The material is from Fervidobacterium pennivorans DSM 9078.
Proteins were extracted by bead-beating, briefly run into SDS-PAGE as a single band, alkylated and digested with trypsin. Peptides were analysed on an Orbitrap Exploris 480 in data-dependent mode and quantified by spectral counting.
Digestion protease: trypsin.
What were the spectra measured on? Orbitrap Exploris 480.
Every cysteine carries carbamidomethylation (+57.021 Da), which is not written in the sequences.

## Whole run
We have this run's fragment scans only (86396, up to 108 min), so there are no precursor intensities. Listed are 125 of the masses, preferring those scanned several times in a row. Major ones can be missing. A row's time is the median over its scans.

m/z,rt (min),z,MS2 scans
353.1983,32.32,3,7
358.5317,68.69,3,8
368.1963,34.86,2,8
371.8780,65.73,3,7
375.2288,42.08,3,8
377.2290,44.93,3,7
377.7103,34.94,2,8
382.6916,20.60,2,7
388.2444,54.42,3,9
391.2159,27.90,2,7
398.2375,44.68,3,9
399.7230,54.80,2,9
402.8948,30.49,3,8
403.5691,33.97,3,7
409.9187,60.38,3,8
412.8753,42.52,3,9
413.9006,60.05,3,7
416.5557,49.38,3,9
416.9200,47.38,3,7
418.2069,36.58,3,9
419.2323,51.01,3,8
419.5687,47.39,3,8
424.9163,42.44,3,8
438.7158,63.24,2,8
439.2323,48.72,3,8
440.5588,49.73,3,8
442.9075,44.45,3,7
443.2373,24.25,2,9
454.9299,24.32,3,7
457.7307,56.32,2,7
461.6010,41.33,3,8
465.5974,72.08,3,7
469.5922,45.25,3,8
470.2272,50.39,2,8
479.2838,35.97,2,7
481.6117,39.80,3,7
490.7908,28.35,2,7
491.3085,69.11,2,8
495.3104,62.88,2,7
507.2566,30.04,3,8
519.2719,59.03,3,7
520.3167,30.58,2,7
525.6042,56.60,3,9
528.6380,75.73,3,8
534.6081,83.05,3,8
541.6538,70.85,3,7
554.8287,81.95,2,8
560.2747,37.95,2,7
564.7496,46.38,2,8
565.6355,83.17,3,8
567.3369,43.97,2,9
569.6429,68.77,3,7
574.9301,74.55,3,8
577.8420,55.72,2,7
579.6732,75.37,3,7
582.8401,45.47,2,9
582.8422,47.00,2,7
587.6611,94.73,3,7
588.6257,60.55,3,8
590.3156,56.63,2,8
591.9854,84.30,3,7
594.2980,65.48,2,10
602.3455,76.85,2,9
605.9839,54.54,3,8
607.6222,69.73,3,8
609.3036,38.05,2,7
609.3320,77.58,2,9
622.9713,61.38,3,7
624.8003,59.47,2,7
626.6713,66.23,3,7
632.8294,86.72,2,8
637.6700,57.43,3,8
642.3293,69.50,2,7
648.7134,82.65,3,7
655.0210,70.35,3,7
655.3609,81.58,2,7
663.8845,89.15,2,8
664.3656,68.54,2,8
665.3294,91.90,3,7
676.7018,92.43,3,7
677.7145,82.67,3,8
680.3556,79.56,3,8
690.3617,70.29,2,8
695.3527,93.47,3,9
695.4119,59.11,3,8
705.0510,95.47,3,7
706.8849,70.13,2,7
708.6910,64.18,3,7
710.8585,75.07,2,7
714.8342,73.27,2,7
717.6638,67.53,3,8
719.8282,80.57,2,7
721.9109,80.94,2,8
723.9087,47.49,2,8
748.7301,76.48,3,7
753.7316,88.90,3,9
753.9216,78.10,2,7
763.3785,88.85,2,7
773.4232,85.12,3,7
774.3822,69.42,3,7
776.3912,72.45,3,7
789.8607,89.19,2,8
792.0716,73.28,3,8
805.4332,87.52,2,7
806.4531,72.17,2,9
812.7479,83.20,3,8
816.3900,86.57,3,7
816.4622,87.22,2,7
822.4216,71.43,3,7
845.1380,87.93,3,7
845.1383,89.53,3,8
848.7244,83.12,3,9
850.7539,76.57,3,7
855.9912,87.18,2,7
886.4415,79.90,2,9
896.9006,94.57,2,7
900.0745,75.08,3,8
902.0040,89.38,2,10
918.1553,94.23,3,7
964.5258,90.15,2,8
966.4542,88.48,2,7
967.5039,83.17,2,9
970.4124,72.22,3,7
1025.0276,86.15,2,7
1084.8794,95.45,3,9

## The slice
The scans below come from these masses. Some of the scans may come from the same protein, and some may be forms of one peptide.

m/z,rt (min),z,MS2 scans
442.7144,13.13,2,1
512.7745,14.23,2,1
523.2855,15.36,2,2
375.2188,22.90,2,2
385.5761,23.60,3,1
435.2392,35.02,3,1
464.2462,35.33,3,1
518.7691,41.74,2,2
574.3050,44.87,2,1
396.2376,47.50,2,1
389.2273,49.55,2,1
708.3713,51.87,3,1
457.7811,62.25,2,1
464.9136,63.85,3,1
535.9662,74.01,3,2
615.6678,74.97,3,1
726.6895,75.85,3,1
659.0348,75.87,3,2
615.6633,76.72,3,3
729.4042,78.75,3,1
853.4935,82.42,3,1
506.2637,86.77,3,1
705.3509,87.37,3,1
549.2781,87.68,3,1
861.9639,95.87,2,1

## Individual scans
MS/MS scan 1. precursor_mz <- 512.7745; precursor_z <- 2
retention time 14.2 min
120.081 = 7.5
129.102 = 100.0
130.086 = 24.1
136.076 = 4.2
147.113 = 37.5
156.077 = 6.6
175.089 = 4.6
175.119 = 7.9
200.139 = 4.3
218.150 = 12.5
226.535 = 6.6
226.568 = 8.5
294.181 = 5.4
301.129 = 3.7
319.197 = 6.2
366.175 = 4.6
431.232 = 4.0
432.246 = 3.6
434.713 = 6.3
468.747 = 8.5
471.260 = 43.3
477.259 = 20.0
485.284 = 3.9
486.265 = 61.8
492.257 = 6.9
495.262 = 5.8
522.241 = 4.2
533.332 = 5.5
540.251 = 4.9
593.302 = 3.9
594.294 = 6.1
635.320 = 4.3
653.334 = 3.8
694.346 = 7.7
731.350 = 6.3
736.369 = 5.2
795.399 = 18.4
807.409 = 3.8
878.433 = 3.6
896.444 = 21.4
Assignments: no ion series assigned
ID: unknown

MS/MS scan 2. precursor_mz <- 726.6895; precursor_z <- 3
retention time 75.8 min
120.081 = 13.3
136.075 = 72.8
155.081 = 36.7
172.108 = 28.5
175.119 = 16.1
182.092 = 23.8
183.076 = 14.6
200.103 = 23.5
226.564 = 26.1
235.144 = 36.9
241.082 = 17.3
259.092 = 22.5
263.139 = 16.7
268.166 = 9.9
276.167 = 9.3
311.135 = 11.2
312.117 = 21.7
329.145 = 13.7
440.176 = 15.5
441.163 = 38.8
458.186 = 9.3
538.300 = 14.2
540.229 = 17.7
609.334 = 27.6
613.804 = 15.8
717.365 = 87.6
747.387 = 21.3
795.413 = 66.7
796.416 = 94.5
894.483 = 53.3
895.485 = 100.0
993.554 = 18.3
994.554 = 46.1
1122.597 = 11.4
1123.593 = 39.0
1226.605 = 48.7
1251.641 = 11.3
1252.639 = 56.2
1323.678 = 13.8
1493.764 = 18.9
Assignments: {"1226.605": "y_9", "613.804": "y_9^2+", "1493.764": "y_12 +PGL", "747.387": "y_12^2+", "263.139": "b_2 +VY", "235.144": "a_2", "136.075": "immonium Y"}
ID: VYAGMYPGLPEYYEELRK (60%)

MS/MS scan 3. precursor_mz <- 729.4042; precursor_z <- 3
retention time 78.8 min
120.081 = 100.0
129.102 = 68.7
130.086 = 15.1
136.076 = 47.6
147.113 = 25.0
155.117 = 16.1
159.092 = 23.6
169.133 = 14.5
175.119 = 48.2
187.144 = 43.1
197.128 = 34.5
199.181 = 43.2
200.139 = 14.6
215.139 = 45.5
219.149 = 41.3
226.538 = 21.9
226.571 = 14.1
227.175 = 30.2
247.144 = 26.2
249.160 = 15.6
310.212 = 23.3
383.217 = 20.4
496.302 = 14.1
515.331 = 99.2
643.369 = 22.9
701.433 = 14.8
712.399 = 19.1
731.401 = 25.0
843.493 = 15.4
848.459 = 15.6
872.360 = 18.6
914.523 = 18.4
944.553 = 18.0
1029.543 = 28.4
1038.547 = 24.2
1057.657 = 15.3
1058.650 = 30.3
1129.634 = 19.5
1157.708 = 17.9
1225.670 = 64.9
Assignments: {"175.119": "y_1 +R", "383.217": "y_3 +AH", "496.302": "y_4 +I", "643.369": "y_5 +F", "843.493": "y_7 +LS", "914.523": "y_8 +A", "1029.543": "y_9 +D", "1225.670": "y_11 +PV", "848.459": "y_15^2+", "215.139": "b_2 +IT", "712.399": "y_6-H2O", "197.128": "b_2-H2O", "310.212": "b_3-H2O", "187.144": "a_2", "120.081": "immonium F", "136.076": "immonium Y"}
ID: ITIYVNKEPVDALSFIAHR (99%)

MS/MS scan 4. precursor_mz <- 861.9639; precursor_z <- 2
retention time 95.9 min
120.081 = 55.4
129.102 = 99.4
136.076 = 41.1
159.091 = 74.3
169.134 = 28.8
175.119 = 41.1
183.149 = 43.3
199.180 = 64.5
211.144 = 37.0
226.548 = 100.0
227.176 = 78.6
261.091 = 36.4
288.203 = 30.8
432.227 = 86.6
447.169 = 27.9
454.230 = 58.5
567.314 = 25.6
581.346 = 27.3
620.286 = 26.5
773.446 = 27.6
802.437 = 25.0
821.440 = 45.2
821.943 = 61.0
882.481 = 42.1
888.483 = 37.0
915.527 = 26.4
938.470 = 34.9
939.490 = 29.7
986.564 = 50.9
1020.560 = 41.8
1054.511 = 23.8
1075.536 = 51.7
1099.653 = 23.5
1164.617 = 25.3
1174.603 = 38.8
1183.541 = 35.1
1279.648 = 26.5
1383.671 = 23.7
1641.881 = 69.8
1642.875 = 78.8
Assignments: {"432.227": "y_4", "620.286": "y_6 +GM", "1054.511": "y_10", "1183.541": "y_11 +E", "1383.671": "y_13 +TV", "227.176": "b_2 +II", "129.102": "y_1-H2O", "199.180": "a_2", "120.081": "immonium F"}
ID: IIITVESSFLGMPGMK (90%)

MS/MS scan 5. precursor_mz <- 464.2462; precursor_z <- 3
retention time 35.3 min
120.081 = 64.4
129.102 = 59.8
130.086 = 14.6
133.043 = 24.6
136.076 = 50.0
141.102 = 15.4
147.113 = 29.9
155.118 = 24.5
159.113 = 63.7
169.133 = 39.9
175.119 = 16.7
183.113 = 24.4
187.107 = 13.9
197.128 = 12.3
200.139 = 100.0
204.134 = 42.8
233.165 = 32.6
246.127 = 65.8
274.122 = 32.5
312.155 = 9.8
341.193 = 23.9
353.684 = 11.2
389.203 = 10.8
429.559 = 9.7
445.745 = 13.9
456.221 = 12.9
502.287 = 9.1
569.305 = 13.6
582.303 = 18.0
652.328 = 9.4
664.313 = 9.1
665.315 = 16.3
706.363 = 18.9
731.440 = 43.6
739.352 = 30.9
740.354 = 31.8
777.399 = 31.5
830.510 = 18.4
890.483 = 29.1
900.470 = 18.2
Assignments: {"147.113": "y_1 +K", "204.134": "y_2 +G", "341.193": "y_3 +H", "456.221": "y_4 +D", "569.305": "y_5 +I", "706.363": "y_6 +H", "353.684": "y_6^2+", "777.399": "y_7 +A", "389.203": "y_7^2+", "890.483": "y_8 +I", "445.745": "y_8^2+", "502.287": "y_9^2+ +I", "582.303": "y_10^2+ +C", "129.102": "y_1-H2O", "130.086": "y_1-NH3", "187.107": "y_2-NH3", "200.139": "a_2", "133.043": "immonium C(cam)"}
ID: NICIIAHIDHGK (99%)

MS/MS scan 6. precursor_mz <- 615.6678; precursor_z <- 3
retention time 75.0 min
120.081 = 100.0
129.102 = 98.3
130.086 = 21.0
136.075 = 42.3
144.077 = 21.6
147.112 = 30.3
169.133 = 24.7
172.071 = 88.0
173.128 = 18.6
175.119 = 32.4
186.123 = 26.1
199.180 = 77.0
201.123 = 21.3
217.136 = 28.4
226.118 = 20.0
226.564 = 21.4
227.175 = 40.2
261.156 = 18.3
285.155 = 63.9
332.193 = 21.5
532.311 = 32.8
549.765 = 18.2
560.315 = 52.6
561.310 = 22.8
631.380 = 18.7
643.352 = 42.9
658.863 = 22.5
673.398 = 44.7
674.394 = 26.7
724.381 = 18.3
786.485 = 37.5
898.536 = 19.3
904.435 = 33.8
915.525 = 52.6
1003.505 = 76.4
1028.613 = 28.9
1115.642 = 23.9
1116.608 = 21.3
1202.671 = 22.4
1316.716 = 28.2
Assignments: {"175.119": "y_1 +R", "560.315": "y_5", "673.398": "y_6 +L", "786.485": "y_7 +I", "915.525": "y_8 +E", "1028.613": "y_9 +L", "1115.642": "y_10 +S", "1202.671": "y_11 +S", "1316.716": "y_12 +N", "658.863": "y_12^2+", "724.381": "y_13^2+ +M", "172.071": "b_2 +NG", "285.155": "b_3 +I", "144.077": "a_2"}
ID: NGILMNSSLEILGEAKR (99%)

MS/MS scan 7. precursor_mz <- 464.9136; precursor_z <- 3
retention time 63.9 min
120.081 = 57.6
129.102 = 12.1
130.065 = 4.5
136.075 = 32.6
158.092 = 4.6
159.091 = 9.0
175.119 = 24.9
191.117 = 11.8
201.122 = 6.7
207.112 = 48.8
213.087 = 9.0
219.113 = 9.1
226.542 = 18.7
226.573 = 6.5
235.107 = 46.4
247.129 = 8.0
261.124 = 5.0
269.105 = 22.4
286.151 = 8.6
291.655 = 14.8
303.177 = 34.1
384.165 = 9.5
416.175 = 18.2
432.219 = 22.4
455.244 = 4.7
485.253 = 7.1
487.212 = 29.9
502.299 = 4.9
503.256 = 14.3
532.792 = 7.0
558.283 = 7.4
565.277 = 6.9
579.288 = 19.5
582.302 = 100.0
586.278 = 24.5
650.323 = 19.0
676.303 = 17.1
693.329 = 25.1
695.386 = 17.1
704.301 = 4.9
Assignments: {"175.119": "y_1 +R", "303.177": "y_2 +Q", "432.219": "y_3 +E", "503.256": "y_4 +A", "650.323": "y_5 +F", "158.092": "y_1-NH3", "286.151": "y_2-NH3", "120.081": "immonium F", "159.091": "immonium W"}
ID: SKDIWIFAEQR (99%)
Another precursor seems to contribute: MHFAVINFEQR, 3+, precursor 464.57. Ions: b_2 269.105, b_3 416.175, b_4 487.212, y_4 579.288, b_5 586.278, y_5 693.329

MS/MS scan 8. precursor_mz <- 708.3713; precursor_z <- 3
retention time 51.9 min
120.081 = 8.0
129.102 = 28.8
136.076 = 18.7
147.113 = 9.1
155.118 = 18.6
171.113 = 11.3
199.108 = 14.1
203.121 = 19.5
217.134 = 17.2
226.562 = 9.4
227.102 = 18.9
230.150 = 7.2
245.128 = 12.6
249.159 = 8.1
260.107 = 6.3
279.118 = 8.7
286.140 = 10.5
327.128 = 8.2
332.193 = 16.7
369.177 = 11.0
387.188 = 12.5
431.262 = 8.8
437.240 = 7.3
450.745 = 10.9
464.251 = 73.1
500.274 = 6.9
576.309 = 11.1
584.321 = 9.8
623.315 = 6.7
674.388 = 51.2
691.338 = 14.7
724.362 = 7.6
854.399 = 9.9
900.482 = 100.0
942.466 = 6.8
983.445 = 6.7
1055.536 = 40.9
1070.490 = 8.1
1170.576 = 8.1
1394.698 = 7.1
Assignments: {"147.113": "y_1 +K", "464.251": "y_4 +PGY", "674.388": "y_6 +PL", "900.482": "y_8 +PE", "450.745": "y_8^2+", "1394.698": "y_13", "171.113": "b_2 +IG", "286.140": "b_3 +D", "387.188": "b_4 +T", "500.274": "b_5 +I", "1055.536": "b_10", "129.102": "y_1-H2O", "369.177": "b_4-H2O", "199.108": "int. PE-CO", "227.102": "int. PE", "230.150": "int. TK", "327.128": "int. PDN", "437.240": "int. PEPL", "136.076": "immonium Y"}
ID: IGDTITKPDNPAPEPLPGYK (99%)

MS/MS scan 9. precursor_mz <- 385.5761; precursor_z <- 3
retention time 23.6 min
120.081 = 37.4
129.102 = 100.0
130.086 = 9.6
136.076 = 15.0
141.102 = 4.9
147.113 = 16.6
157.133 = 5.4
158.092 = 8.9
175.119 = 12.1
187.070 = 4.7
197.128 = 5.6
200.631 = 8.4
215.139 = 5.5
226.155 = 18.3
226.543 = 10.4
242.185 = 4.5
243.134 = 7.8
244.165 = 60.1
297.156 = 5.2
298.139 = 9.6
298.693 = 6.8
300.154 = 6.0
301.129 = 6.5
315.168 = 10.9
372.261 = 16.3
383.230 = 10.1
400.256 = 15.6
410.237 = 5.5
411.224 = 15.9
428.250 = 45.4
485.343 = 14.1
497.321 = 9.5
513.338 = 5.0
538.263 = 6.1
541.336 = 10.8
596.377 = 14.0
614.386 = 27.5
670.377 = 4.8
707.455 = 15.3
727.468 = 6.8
Assignments: {"147.113": "y_1 +K", "244.165": "y_2 +P", "372.261": "y_3 +K", "485.343": "y_4 +I", "614.386": "y_5 +E", "727.468": "y_6 +I", "315.168": "b_3 +KGE", "428.250": "b_4 +I", "541.336": "b_5 +I", "670.377": "b_6 +E", "129.102": "y_1-H2O", "130.086": "y_1-NH3", "226.155": "y_2-H2O", "596.377": "y_5-H2O", "298.693": "y_5-H2O^2+", "297.156": "b_3-H2O", "298.139": "b_3-NH3", "410.237": "b_4-H2O", "411.224": "b_4-NH3", "383.230": "b_7-H2O^2+", "400.256": "a_4", "513.338": "a_5", "187.070": "int. GE", "215.139": "int. EI-CO", "242.185": "int. IK", "243.134": "int. EI", "300.154": "int. GEI"}
ID: KGEIIEIKPK (99%)

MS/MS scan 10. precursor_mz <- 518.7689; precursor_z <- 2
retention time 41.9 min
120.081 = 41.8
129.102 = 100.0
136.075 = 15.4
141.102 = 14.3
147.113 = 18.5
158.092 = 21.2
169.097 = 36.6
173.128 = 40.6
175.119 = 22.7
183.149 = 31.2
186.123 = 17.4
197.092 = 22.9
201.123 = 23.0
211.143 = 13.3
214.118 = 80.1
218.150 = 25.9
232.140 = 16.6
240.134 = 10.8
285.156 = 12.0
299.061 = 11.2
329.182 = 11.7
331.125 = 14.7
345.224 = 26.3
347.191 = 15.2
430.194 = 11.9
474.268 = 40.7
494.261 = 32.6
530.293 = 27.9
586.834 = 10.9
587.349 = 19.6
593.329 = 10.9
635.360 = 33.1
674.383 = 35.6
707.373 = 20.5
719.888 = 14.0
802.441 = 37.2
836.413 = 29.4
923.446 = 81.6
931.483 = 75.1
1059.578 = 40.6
Assignments: {"147.113": "y_1 +K", "218.150": "y_2 +A", "347.191": "y_3 +E", "494.261": "y_4 +F", "593.329": "y_5 +V", "707.373": "y_6 +N", "836.413": "y_7 +E", "923.446": "y_8 +S", "201.123": "b_2 +IS", "129.102": "y_1-H2O", "329.182": "y_3-H2O", "173.128": "a_2", "331.125": "int. SEN", "430.194": "int. SENV", "120.081": "immonium F"}
ID: ISENVFEAK (99%)
Another precursor seems to contribute: VNAPLKEQSIEIGR, 3+, precursor 518.63. Ions: y_1 175.119, b_2 214.118, y_2 232.140, b_3 285.156, y_3 345.224, y_4 474.268, y_5 587.349, y_6 674.383, y_7 802.441, y_8 931.483, y_9 1059.578

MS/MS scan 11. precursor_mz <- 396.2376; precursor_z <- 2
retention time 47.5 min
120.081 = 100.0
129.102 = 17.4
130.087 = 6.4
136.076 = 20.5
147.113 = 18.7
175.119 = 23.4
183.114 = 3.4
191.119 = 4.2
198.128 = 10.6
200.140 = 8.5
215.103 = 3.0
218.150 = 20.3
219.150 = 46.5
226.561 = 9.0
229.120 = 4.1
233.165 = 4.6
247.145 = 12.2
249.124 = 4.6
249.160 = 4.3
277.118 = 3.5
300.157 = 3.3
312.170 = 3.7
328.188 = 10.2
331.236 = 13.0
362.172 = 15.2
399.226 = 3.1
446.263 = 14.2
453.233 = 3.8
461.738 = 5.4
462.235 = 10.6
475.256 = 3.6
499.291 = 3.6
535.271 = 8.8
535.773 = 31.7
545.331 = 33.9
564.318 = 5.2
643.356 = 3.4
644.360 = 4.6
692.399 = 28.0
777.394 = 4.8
Assignments: {"147.113": "y_1 +K", "218.150": "y_2 +A", "331.236": "y_3 +L", "446.263": "y_4 +D", "545.331": "y_5 +V", "692.399": "y_6 +F", "247.145": "b_2 +VF", "129.102": "y_1-H2O", "130.087": "y_1-NH3", "200.140": "y_2-H2O", "219.150": "a_2", "215.103": "int. VD", "229.120": "int. DL", "300.157": "int. DLA", "328.188": "int. VDL", "362.172": "int. FVD", "399.226": "int. VDLA", "475.256": "int. FVDL", "120.081": "immonium F"}
ID: VFVDLAK (99%)

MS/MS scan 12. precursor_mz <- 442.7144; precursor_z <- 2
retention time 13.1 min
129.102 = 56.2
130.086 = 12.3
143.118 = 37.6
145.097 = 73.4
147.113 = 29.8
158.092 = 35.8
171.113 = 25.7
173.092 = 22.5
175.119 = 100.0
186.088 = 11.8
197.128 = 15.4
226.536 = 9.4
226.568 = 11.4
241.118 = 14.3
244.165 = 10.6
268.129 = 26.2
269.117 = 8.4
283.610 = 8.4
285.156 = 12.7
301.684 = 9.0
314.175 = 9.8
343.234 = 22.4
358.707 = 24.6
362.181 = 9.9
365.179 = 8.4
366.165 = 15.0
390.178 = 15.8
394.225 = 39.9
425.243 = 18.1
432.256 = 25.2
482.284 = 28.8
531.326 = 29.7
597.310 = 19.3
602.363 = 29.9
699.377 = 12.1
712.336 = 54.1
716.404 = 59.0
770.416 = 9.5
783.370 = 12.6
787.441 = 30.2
Assignments: {"175.119": "y_1 +R", "482.284": "y_4 +GHL", "597.310": "y_5 +D", "712.336": "y_6 +D", "783.370": "y_7 +A", "173.092": "b_2 +TA", "158.092": "y_1-NH3", "145.097": "a_2"}
ID: TADDGHLR (99%)

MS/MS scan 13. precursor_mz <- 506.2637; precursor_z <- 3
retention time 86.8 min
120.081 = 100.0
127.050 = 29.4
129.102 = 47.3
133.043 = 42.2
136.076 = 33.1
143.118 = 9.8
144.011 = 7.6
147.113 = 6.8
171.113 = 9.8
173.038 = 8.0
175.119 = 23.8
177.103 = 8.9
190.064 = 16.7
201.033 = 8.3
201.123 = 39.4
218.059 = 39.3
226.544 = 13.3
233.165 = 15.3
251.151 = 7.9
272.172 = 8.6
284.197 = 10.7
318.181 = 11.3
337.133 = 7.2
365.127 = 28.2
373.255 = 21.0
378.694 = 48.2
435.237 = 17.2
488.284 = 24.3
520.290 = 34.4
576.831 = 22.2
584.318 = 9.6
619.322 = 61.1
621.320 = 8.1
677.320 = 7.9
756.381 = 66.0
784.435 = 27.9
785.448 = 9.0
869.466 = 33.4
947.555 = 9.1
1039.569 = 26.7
Assignments: {"175.119": "y_1 +R", "373.255": "y_3 +VV", "488.284": "y_4 +D", "619.322": "y_5 +M", "756.381": "y_6 +H", "378.694": "y_6^2+", "869.466": "y_7 +L", "435.237": "y_7^2+", "1039.569": "y_9 +GL", "520.290": "y_9^2+", "576.831": "y_10^2+ +L", "218.059": "b_2 +CG", "365.127": "b_3 +F", "133.043": "a_1", "190.064": "a_2", "337.133": "a_3", "143.118": "int. LG-CO", "171.113": "int. LG", "251.151": "int. LH", "284.197": "int. LGL", "318.181": "int. GFL", "120.081": "immonium F"}
ID: CGFLGLLHMDVVR (99%)

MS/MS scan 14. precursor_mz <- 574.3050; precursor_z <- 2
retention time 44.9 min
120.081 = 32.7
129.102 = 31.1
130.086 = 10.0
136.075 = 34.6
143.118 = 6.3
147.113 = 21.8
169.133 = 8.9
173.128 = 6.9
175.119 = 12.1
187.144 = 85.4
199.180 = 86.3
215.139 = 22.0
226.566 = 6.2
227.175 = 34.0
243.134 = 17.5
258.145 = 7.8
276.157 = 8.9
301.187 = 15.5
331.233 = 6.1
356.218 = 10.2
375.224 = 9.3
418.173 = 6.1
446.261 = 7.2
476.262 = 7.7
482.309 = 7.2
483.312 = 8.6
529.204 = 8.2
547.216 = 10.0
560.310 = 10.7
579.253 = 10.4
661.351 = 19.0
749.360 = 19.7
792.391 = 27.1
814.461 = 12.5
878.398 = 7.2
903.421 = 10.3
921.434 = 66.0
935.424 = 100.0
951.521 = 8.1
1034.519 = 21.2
Assignments: {"147.113": "y_1 +K", "276.157": "y_2 +E", "375.224": "y_3 +V", "446.261": "y_4 +A", "661.351": "y_6 +TN", "792.391": "y_7 +M", "921.434": "y_8 +E", "1034.519": "y_9 +L", "227.175": "b_2 +IL", "356.218": "b_3 +E", "129.102": "y_1-H2O", "130.086": "y_1-NH3", "258.145": "y_2-H2O", "903.421": "y_8-H2O", "199.180": "a_2", "243.134": "int. LE", "418.173": "int. MTNA"}
ID: ILEMTNAVEK (99%)
Another precursor seems to contribute: TIGEGLSMGER, 2+, precursor 575.28. Ions: y_1 175.119, b_2 215.139, y_5 579.253, y_7 749.360, y_8 878.398, y_9 935.424

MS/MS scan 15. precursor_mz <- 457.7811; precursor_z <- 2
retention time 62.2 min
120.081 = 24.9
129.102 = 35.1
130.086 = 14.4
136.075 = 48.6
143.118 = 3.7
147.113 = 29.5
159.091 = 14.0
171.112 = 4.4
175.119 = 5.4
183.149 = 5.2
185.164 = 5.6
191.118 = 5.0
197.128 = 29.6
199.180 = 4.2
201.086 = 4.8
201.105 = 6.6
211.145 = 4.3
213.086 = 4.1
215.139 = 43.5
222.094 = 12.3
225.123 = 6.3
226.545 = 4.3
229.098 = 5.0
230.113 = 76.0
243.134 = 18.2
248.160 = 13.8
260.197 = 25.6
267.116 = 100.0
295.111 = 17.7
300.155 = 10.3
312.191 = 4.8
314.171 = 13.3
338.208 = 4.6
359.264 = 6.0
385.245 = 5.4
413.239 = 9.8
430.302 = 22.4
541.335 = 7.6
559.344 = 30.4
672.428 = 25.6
Assignments: {"147.113": "y_1 +K", "260.197": "y_2 +I", "359.264": "y_3 +V", "430.302": "y_4 +A", "559.344": "y_5 +E", "672.428": "y_6 +L", "243.134": "b_2 +EL", "129.102": "y_1-H2O", "130.086": "y_1-NH3", "541.335": "y_5-H2O", "225.123": "b_2-H2O", "338.208": "b_3-H2O", "215.139": "a_2", "300.155": "int. EAV", "314.171": "int. LEA", "413.239": "int. LEAV"}
ID: ELLEAVIK (99%)

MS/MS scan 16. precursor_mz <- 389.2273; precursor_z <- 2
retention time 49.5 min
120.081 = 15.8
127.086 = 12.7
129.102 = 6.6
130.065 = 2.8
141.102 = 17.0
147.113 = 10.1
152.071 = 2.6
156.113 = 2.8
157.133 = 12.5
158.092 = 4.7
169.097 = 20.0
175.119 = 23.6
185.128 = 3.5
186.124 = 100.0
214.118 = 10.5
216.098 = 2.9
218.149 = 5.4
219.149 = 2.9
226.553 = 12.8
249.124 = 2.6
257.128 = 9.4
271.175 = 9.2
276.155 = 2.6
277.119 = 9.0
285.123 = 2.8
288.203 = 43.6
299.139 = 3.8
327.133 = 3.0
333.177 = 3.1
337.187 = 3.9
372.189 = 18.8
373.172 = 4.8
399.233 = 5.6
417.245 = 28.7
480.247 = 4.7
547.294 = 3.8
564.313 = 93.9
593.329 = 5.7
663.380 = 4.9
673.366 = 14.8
Assignments: {"147.113": "y_1 +K", "218.149": "y_2 +A", "333.177": "y_3 +D", "480.247": "y_4 +F", "593.329": "y_5 +I", "185.128": "b_2 +AL", "129.102": "y_1-H2O", "157.133": "a_2", "120.081": "immonium F"}
ID: ALIFDAK (85%)

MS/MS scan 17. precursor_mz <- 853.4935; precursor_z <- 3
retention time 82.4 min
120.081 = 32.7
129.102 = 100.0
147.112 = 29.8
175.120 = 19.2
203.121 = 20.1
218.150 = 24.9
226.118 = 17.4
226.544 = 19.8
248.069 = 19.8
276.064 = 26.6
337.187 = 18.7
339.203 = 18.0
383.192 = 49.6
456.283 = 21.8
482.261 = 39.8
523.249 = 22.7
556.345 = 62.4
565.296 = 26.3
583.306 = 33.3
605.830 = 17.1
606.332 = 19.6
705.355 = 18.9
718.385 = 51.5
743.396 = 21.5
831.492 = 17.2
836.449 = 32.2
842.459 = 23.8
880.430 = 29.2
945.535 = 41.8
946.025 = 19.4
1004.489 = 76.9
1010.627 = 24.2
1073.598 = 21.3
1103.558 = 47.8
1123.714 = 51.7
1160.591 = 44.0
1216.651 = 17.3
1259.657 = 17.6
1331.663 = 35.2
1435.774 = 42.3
Assignments: {"147.112": "y_1 +K", "218.150": "y_2 +A", "556.345": "y_5 +PIQ", "945.535": "y_8 +FEI", "1073.598": "y_9 +Q", "605.830": "y_10^2+ +H", "1435.774": "y_12 +PQ", "718.385": "y_12^2+", "456.283": "b_4", "1010.627": "b_9", "1123.714": "b_10 +I", "129.102": "y_1-H2O", "339.203": "int. IPQ", "120.081": "immonium F", "606.332": "y_10^2+ isotope"}
ID: KLVDKLAELIPQHQFEIPIQAK (90%)

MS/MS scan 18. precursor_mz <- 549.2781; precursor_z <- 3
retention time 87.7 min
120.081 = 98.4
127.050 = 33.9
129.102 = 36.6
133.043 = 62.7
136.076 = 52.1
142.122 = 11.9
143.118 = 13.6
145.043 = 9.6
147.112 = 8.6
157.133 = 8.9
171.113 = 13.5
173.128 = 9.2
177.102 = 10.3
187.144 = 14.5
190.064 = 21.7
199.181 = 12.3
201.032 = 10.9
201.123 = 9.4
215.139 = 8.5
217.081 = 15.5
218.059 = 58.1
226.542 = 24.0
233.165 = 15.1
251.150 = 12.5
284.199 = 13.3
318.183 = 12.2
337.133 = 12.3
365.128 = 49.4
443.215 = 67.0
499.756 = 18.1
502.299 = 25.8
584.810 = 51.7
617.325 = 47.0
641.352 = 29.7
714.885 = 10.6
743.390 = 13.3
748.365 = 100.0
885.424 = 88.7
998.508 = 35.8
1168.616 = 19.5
Relative to scan 13, this peptide measures about 129.04 Da heavier. The peaks in common include that scan's b_2 and b_3. Shifted by that mass, divided by the ion's charge: scan 13's y_3 to 502.299 (y_4 here), y_4 to 617.325 (y_5 here), y_5 to 748.365 (y_6 here), y_6 to 885.424 (y_7 here), y_6^2+ to 443.215 (y_7^2+ here).
Assignments: {"502.299": "y_4", "617.325": "y_5 +D", "748.365": "y_6 +M", "885.424": "y_7 +H", "443.215": "y_7^2+", "998.508": "y_8 +L", "499.756": "y_8^2+", "1168.616": "y_10 +GL", "584.810": "y_10^2+", "641.352": "y_11^2+ +L", "714.885": "y_12^2+ +F", "743.390": "y_13^2+ +G", "218.059": "b_2 +CG", "365.128": "b_3 +F", "133.043": "a_1", "190.064": "a_2", "337.133": "a_3", "143.118": "int. LG-CO", "171.113": "int. LG", "251.150": "int. LH", "318.183": "int. GFL", "120.081": "immonium F"}
ID: CGFLGLLHMDVVRE (99%)

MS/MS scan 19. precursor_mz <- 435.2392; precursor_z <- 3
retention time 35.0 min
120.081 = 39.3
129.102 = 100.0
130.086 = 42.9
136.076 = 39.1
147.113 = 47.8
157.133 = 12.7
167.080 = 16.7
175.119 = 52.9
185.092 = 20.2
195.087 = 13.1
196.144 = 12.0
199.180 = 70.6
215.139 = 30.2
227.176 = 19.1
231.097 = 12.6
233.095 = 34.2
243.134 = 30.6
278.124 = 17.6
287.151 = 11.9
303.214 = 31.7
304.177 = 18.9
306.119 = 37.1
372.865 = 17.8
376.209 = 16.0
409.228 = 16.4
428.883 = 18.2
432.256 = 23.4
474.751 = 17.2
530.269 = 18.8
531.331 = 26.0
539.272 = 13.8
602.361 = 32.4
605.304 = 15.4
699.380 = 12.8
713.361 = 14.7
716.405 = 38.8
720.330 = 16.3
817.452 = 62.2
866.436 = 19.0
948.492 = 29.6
Compared with scan 14, this peptide measures about 156.10 Da heavier. The peaks in common include scan 14's b_2. Moved by the same mass: that scan's y_1 to 303.214 (y_2 here), y_2 to 432.256 (y_3 here), y_4 to 602.361 (y_5 here), y_6 to 817.452 (y_7 here), y_7 to 948.492 (y_8 here).
Assignments: {"175.119": "y_1 +R", "303.214": "y_2 +K", "432.256": "y_3 +E", "602.361": "y_5 +AV", "716.405": "y_6 +N", "817.452": "y_7 +T", "409.228": "y_7^2+", "948.492": "y_8 +M", "474.751": "y_8^2+", "539.272": "y_9^2+ +E", "227.176": "b_2 +IL", "699.380": "y_6-NH3", "530.269": "y_9-H2O^2+", "199.180": "a_2", "215.139": "int. LE-CO", "233.095": "int. MT", "243.134": "int. LE"}
ID: ILEMTNAVEKR (99%)

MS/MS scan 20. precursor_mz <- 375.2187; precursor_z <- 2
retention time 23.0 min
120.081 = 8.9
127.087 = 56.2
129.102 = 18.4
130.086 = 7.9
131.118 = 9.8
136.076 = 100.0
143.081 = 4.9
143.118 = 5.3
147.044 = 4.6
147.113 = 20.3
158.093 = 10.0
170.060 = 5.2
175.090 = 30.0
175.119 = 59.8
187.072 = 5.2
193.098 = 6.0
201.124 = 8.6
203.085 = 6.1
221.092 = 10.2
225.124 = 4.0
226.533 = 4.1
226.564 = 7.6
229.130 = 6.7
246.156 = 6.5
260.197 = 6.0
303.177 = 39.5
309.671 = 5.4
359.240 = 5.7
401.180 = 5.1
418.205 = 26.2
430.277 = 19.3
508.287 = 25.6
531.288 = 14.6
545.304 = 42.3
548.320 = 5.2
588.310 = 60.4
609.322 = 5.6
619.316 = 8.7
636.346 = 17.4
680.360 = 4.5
Assignments: no ion series assigned
ID: unassigned

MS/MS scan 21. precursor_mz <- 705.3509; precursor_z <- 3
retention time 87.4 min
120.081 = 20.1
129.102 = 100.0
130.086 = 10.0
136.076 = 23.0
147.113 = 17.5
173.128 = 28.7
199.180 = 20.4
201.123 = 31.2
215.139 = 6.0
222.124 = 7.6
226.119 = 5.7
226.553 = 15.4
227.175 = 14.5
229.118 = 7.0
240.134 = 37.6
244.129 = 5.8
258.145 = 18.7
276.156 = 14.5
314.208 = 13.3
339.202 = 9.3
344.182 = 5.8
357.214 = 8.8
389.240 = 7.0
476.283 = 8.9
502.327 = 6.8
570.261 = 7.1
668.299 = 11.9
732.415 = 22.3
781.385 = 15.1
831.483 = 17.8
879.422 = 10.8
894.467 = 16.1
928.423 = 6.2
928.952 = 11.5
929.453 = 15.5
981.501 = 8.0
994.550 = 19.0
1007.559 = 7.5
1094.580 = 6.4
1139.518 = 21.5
Assignments: {"147.113": "y_1 +K", "276.156": "y_2 +E", "389.240": "y_3 +I", "502.327": "y_4 +L", "732.415": "y_6 +TE", "831.483": "y_7 +V", "994.550": "y_8 +Y", "879.422": "y_14^2+", "928.952": "y_15^2+ +V", "258.145": "b_2 +EK", "357.214": "b_3 +V", "129.102": "y_1-H2O", "130.086": "y_1-NH3", "240.134": "b_2-H2O", "339.202": "b_3-H2O", "344.182": "int. TEL", "136.076": "immonium Y", "929.453": "y_15^2+ isotope"}
ID: EKVEEMMDKYVTELIEK (99%)

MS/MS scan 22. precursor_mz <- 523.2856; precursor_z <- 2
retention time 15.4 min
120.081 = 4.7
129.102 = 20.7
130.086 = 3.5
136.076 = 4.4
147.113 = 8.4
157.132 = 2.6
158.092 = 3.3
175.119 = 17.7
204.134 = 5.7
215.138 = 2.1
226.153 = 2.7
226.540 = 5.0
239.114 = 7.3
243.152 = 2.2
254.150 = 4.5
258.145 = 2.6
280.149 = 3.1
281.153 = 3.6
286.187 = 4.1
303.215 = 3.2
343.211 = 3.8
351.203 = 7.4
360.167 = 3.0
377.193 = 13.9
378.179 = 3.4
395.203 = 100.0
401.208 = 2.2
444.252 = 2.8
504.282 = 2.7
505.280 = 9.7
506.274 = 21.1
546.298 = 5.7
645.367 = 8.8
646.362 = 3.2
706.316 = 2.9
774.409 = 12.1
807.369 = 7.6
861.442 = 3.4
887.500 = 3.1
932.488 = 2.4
Assignments: {"175.119": "y_1 +R", "546.298": "y_4 +QKD", "645.367": "y_5 +V", "774.409": "y_6 +E", "887.500": "y_7 +I", "444.252": "y_7^2+", "158.092": "y_1-NH3", "254.150": "b_3-H2O"}
ID: GTIEVQKDR (98%)

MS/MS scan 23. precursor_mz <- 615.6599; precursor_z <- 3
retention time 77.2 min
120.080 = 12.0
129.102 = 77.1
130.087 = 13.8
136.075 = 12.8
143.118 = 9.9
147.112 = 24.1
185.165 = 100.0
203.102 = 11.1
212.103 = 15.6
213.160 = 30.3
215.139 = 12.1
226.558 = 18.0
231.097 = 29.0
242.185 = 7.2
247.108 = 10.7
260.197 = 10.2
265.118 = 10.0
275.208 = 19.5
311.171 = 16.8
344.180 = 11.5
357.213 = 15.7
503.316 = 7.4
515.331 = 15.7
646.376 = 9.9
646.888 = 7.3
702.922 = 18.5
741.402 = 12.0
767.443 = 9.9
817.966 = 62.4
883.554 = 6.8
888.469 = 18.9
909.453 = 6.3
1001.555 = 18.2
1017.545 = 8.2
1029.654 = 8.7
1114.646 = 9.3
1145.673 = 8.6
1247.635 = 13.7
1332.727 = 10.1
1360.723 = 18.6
Assignments: {"741.402": "y_7", "888.469": "y_8 +F", "1001.555": "y_9 +L", "1114.646": "y_10 +I", "265.118": "a_2", "120.080": "immonium F", "136.075": "immonium Y"}
ID: EYQPNVILFSATHIGR (90%)

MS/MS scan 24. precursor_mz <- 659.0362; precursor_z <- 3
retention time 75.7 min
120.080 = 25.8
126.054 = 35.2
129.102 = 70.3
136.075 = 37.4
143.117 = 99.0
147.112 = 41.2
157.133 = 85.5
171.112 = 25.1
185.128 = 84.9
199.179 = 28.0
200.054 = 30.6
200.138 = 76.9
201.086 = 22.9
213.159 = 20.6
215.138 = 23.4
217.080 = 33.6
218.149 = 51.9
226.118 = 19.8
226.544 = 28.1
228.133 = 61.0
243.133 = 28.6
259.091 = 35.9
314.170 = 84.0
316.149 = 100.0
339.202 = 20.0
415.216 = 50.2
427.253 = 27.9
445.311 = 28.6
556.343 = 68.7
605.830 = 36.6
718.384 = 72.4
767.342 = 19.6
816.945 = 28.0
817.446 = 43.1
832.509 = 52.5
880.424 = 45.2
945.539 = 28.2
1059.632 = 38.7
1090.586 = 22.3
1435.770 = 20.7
Relative to scan 17, this peptide measures about 583.37 Da lighter. The peaks in common include scan 17's y_1, y_2, y_5, y_8, y_10^2+, y_12 and y_12^2+. Shifted by that mass: that scan's b_9 to 427.253 (b_4 here).
Assignments: {"147.112": "y_1 +K", "218.149": "y_2 +A", "556.343": "y_5 +PIQ", "945.539": "y_8 +FEI", "605.830": "y_10^2+ +HQ", "1435.770": "y_12 +PQ", "718.384": "y_12^2+", "185.128": "b_2 +LA", "314.170": "b_3 +E", "427.253": "b_4 +L", "129.102": "y_1-H2O", "200.138": "y_2-H2O", "157.133": "a_2", "339.202": "int. IPQ", "767.342": "int. PQHQFE", "120.080": "immonium F"}
ID: LAELIPQHQFEIPIQAK (99%)

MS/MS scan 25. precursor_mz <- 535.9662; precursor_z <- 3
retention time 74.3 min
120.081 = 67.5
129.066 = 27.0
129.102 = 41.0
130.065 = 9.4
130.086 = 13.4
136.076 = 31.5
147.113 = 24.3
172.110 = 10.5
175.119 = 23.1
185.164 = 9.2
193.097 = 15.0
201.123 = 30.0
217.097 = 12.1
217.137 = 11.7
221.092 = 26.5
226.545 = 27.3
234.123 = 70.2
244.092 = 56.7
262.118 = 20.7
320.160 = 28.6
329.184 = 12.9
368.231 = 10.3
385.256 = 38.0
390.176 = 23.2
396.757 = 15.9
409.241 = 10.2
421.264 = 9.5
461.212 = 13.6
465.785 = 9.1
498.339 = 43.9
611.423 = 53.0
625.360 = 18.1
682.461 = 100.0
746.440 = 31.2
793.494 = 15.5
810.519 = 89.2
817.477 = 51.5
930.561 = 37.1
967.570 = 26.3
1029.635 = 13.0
Assignments: {"147.113": "y_1 +K", "746.440": "y_7", "817.477": "y_8 +A", "409.241": "y_8^2+", "930.561": "y_9 +I", "465.785": "y_9^2+", "1029.635": "y_10 +V", "625.360": "y_12^2+ +GY", "129.066": "b_2 +AG", "244.092": "b_3 +D", "129.102": "y_1-H2O", "130.086": "y_1-NH3", "320.160": "int. GYV", "136.076": "immonium Y"}
ID: AGDIGYVIAGLKDVSK (99%)
Another precursor seems to contribute: NFQAILPLR, 2+, precursor 536.32. Ions: y_1 175.119, b_2 262.118, y_3 385.256, b_3 390.176, b_4 461.212, y_4 498.339, y_5 611.423, y_6 682.461, y_7 810.519

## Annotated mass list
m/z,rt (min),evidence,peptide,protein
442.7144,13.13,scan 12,TADDGHLR,lepA
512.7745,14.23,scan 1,unknown,-
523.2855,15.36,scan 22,GTIEVQKDR,Uncharacterized protein (H9UCU7)
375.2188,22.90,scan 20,unknown,-
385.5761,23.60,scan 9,KGEIIEIKPK,"Electron transfer flavoprotein, alpha subunit (H9UBE0)"
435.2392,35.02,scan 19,ILEMTNAVEKR,lepA
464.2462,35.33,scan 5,NICIIAHIDHGK,lepA
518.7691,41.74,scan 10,ISENVFEAK,Uncharacterized protein (H9UCU7)
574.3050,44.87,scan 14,ILEMTNAVEK,lepA
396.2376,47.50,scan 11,VFVDLAK,"Electron transfer flavoprotein, alpha subunit (H9UBE0)"
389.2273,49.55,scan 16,ALIFDAK,lepA
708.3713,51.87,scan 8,IGDTITKPDNPAPEPLPGYK,lepA
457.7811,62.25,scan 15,ELLEAVIK,lepA
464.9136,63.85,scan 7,SKDIWIFAEQR,"Electron transfer flavoprotein, alpha subunit (H9UBE0)"
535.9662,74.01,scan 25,AGDIGYVIAGLKDVSK,lepA
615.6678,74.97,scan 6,NGILMNSSLEILGEAKR,"Electron transfer flavoprotein, alpha subunit (H9UBE0)"
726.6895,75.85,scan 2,VYAGMYPGLPEYYEELRK (uncertain),"lepA, if the peptide is right"
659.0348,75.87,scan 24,LAELIPQHQFEIPIQAK,lepA
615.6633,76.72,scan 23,EYQPNVILFSATHIGR,"Electron transfer flavoprotein, alpha subunit (H9UBE0)"
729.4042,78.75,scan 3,ITIYVNKEPVDALSFIAHR,lepA
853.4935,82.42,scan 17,KLVDKLAELIPQHQFEIPIQAK,lepA
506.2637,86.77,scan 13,CGFLGLLHMDVVR,lepA
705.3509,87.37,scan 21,EKVEEMMDKYVTELIEK,Uncharacterized protein (H9UCU7)
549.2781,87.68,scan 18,CGFLGLLHMDVVRE,lepA
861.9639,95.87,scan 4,IIITVESSFLGMPGMK,Uncharacterized protein (H9UCU7)

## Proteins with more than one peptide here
- Scans 3, 5, 8, 12, 13, 14, 15, 16, 17, 18, 19, 24 and 25: 13 peptides of Elongation factor 4 (lepA, H9UDJ6). These scans cover residues 9-20, 27-37, 174-181, 188-202, 255-270, 273-292, 343-356, 488-506 and 515-536 of its 604 residues. Scan 2 may belong here too.
- Scans 4, 10, 21 and 22: 4 peptides of Uncharacterized protein (Ferpe_1260, H9UCU7). These scans cover residues 38-46 and 53-94 of its 98 residues.
- Scans 6, 7, 9, 11 and 23: 5 peptides of Electron transfer flavoprotein, alpha subunit (Ferpe_0710, H9UBE0). These scans cover residues 2-29, 81-103 and 173-182 of its 287 residues.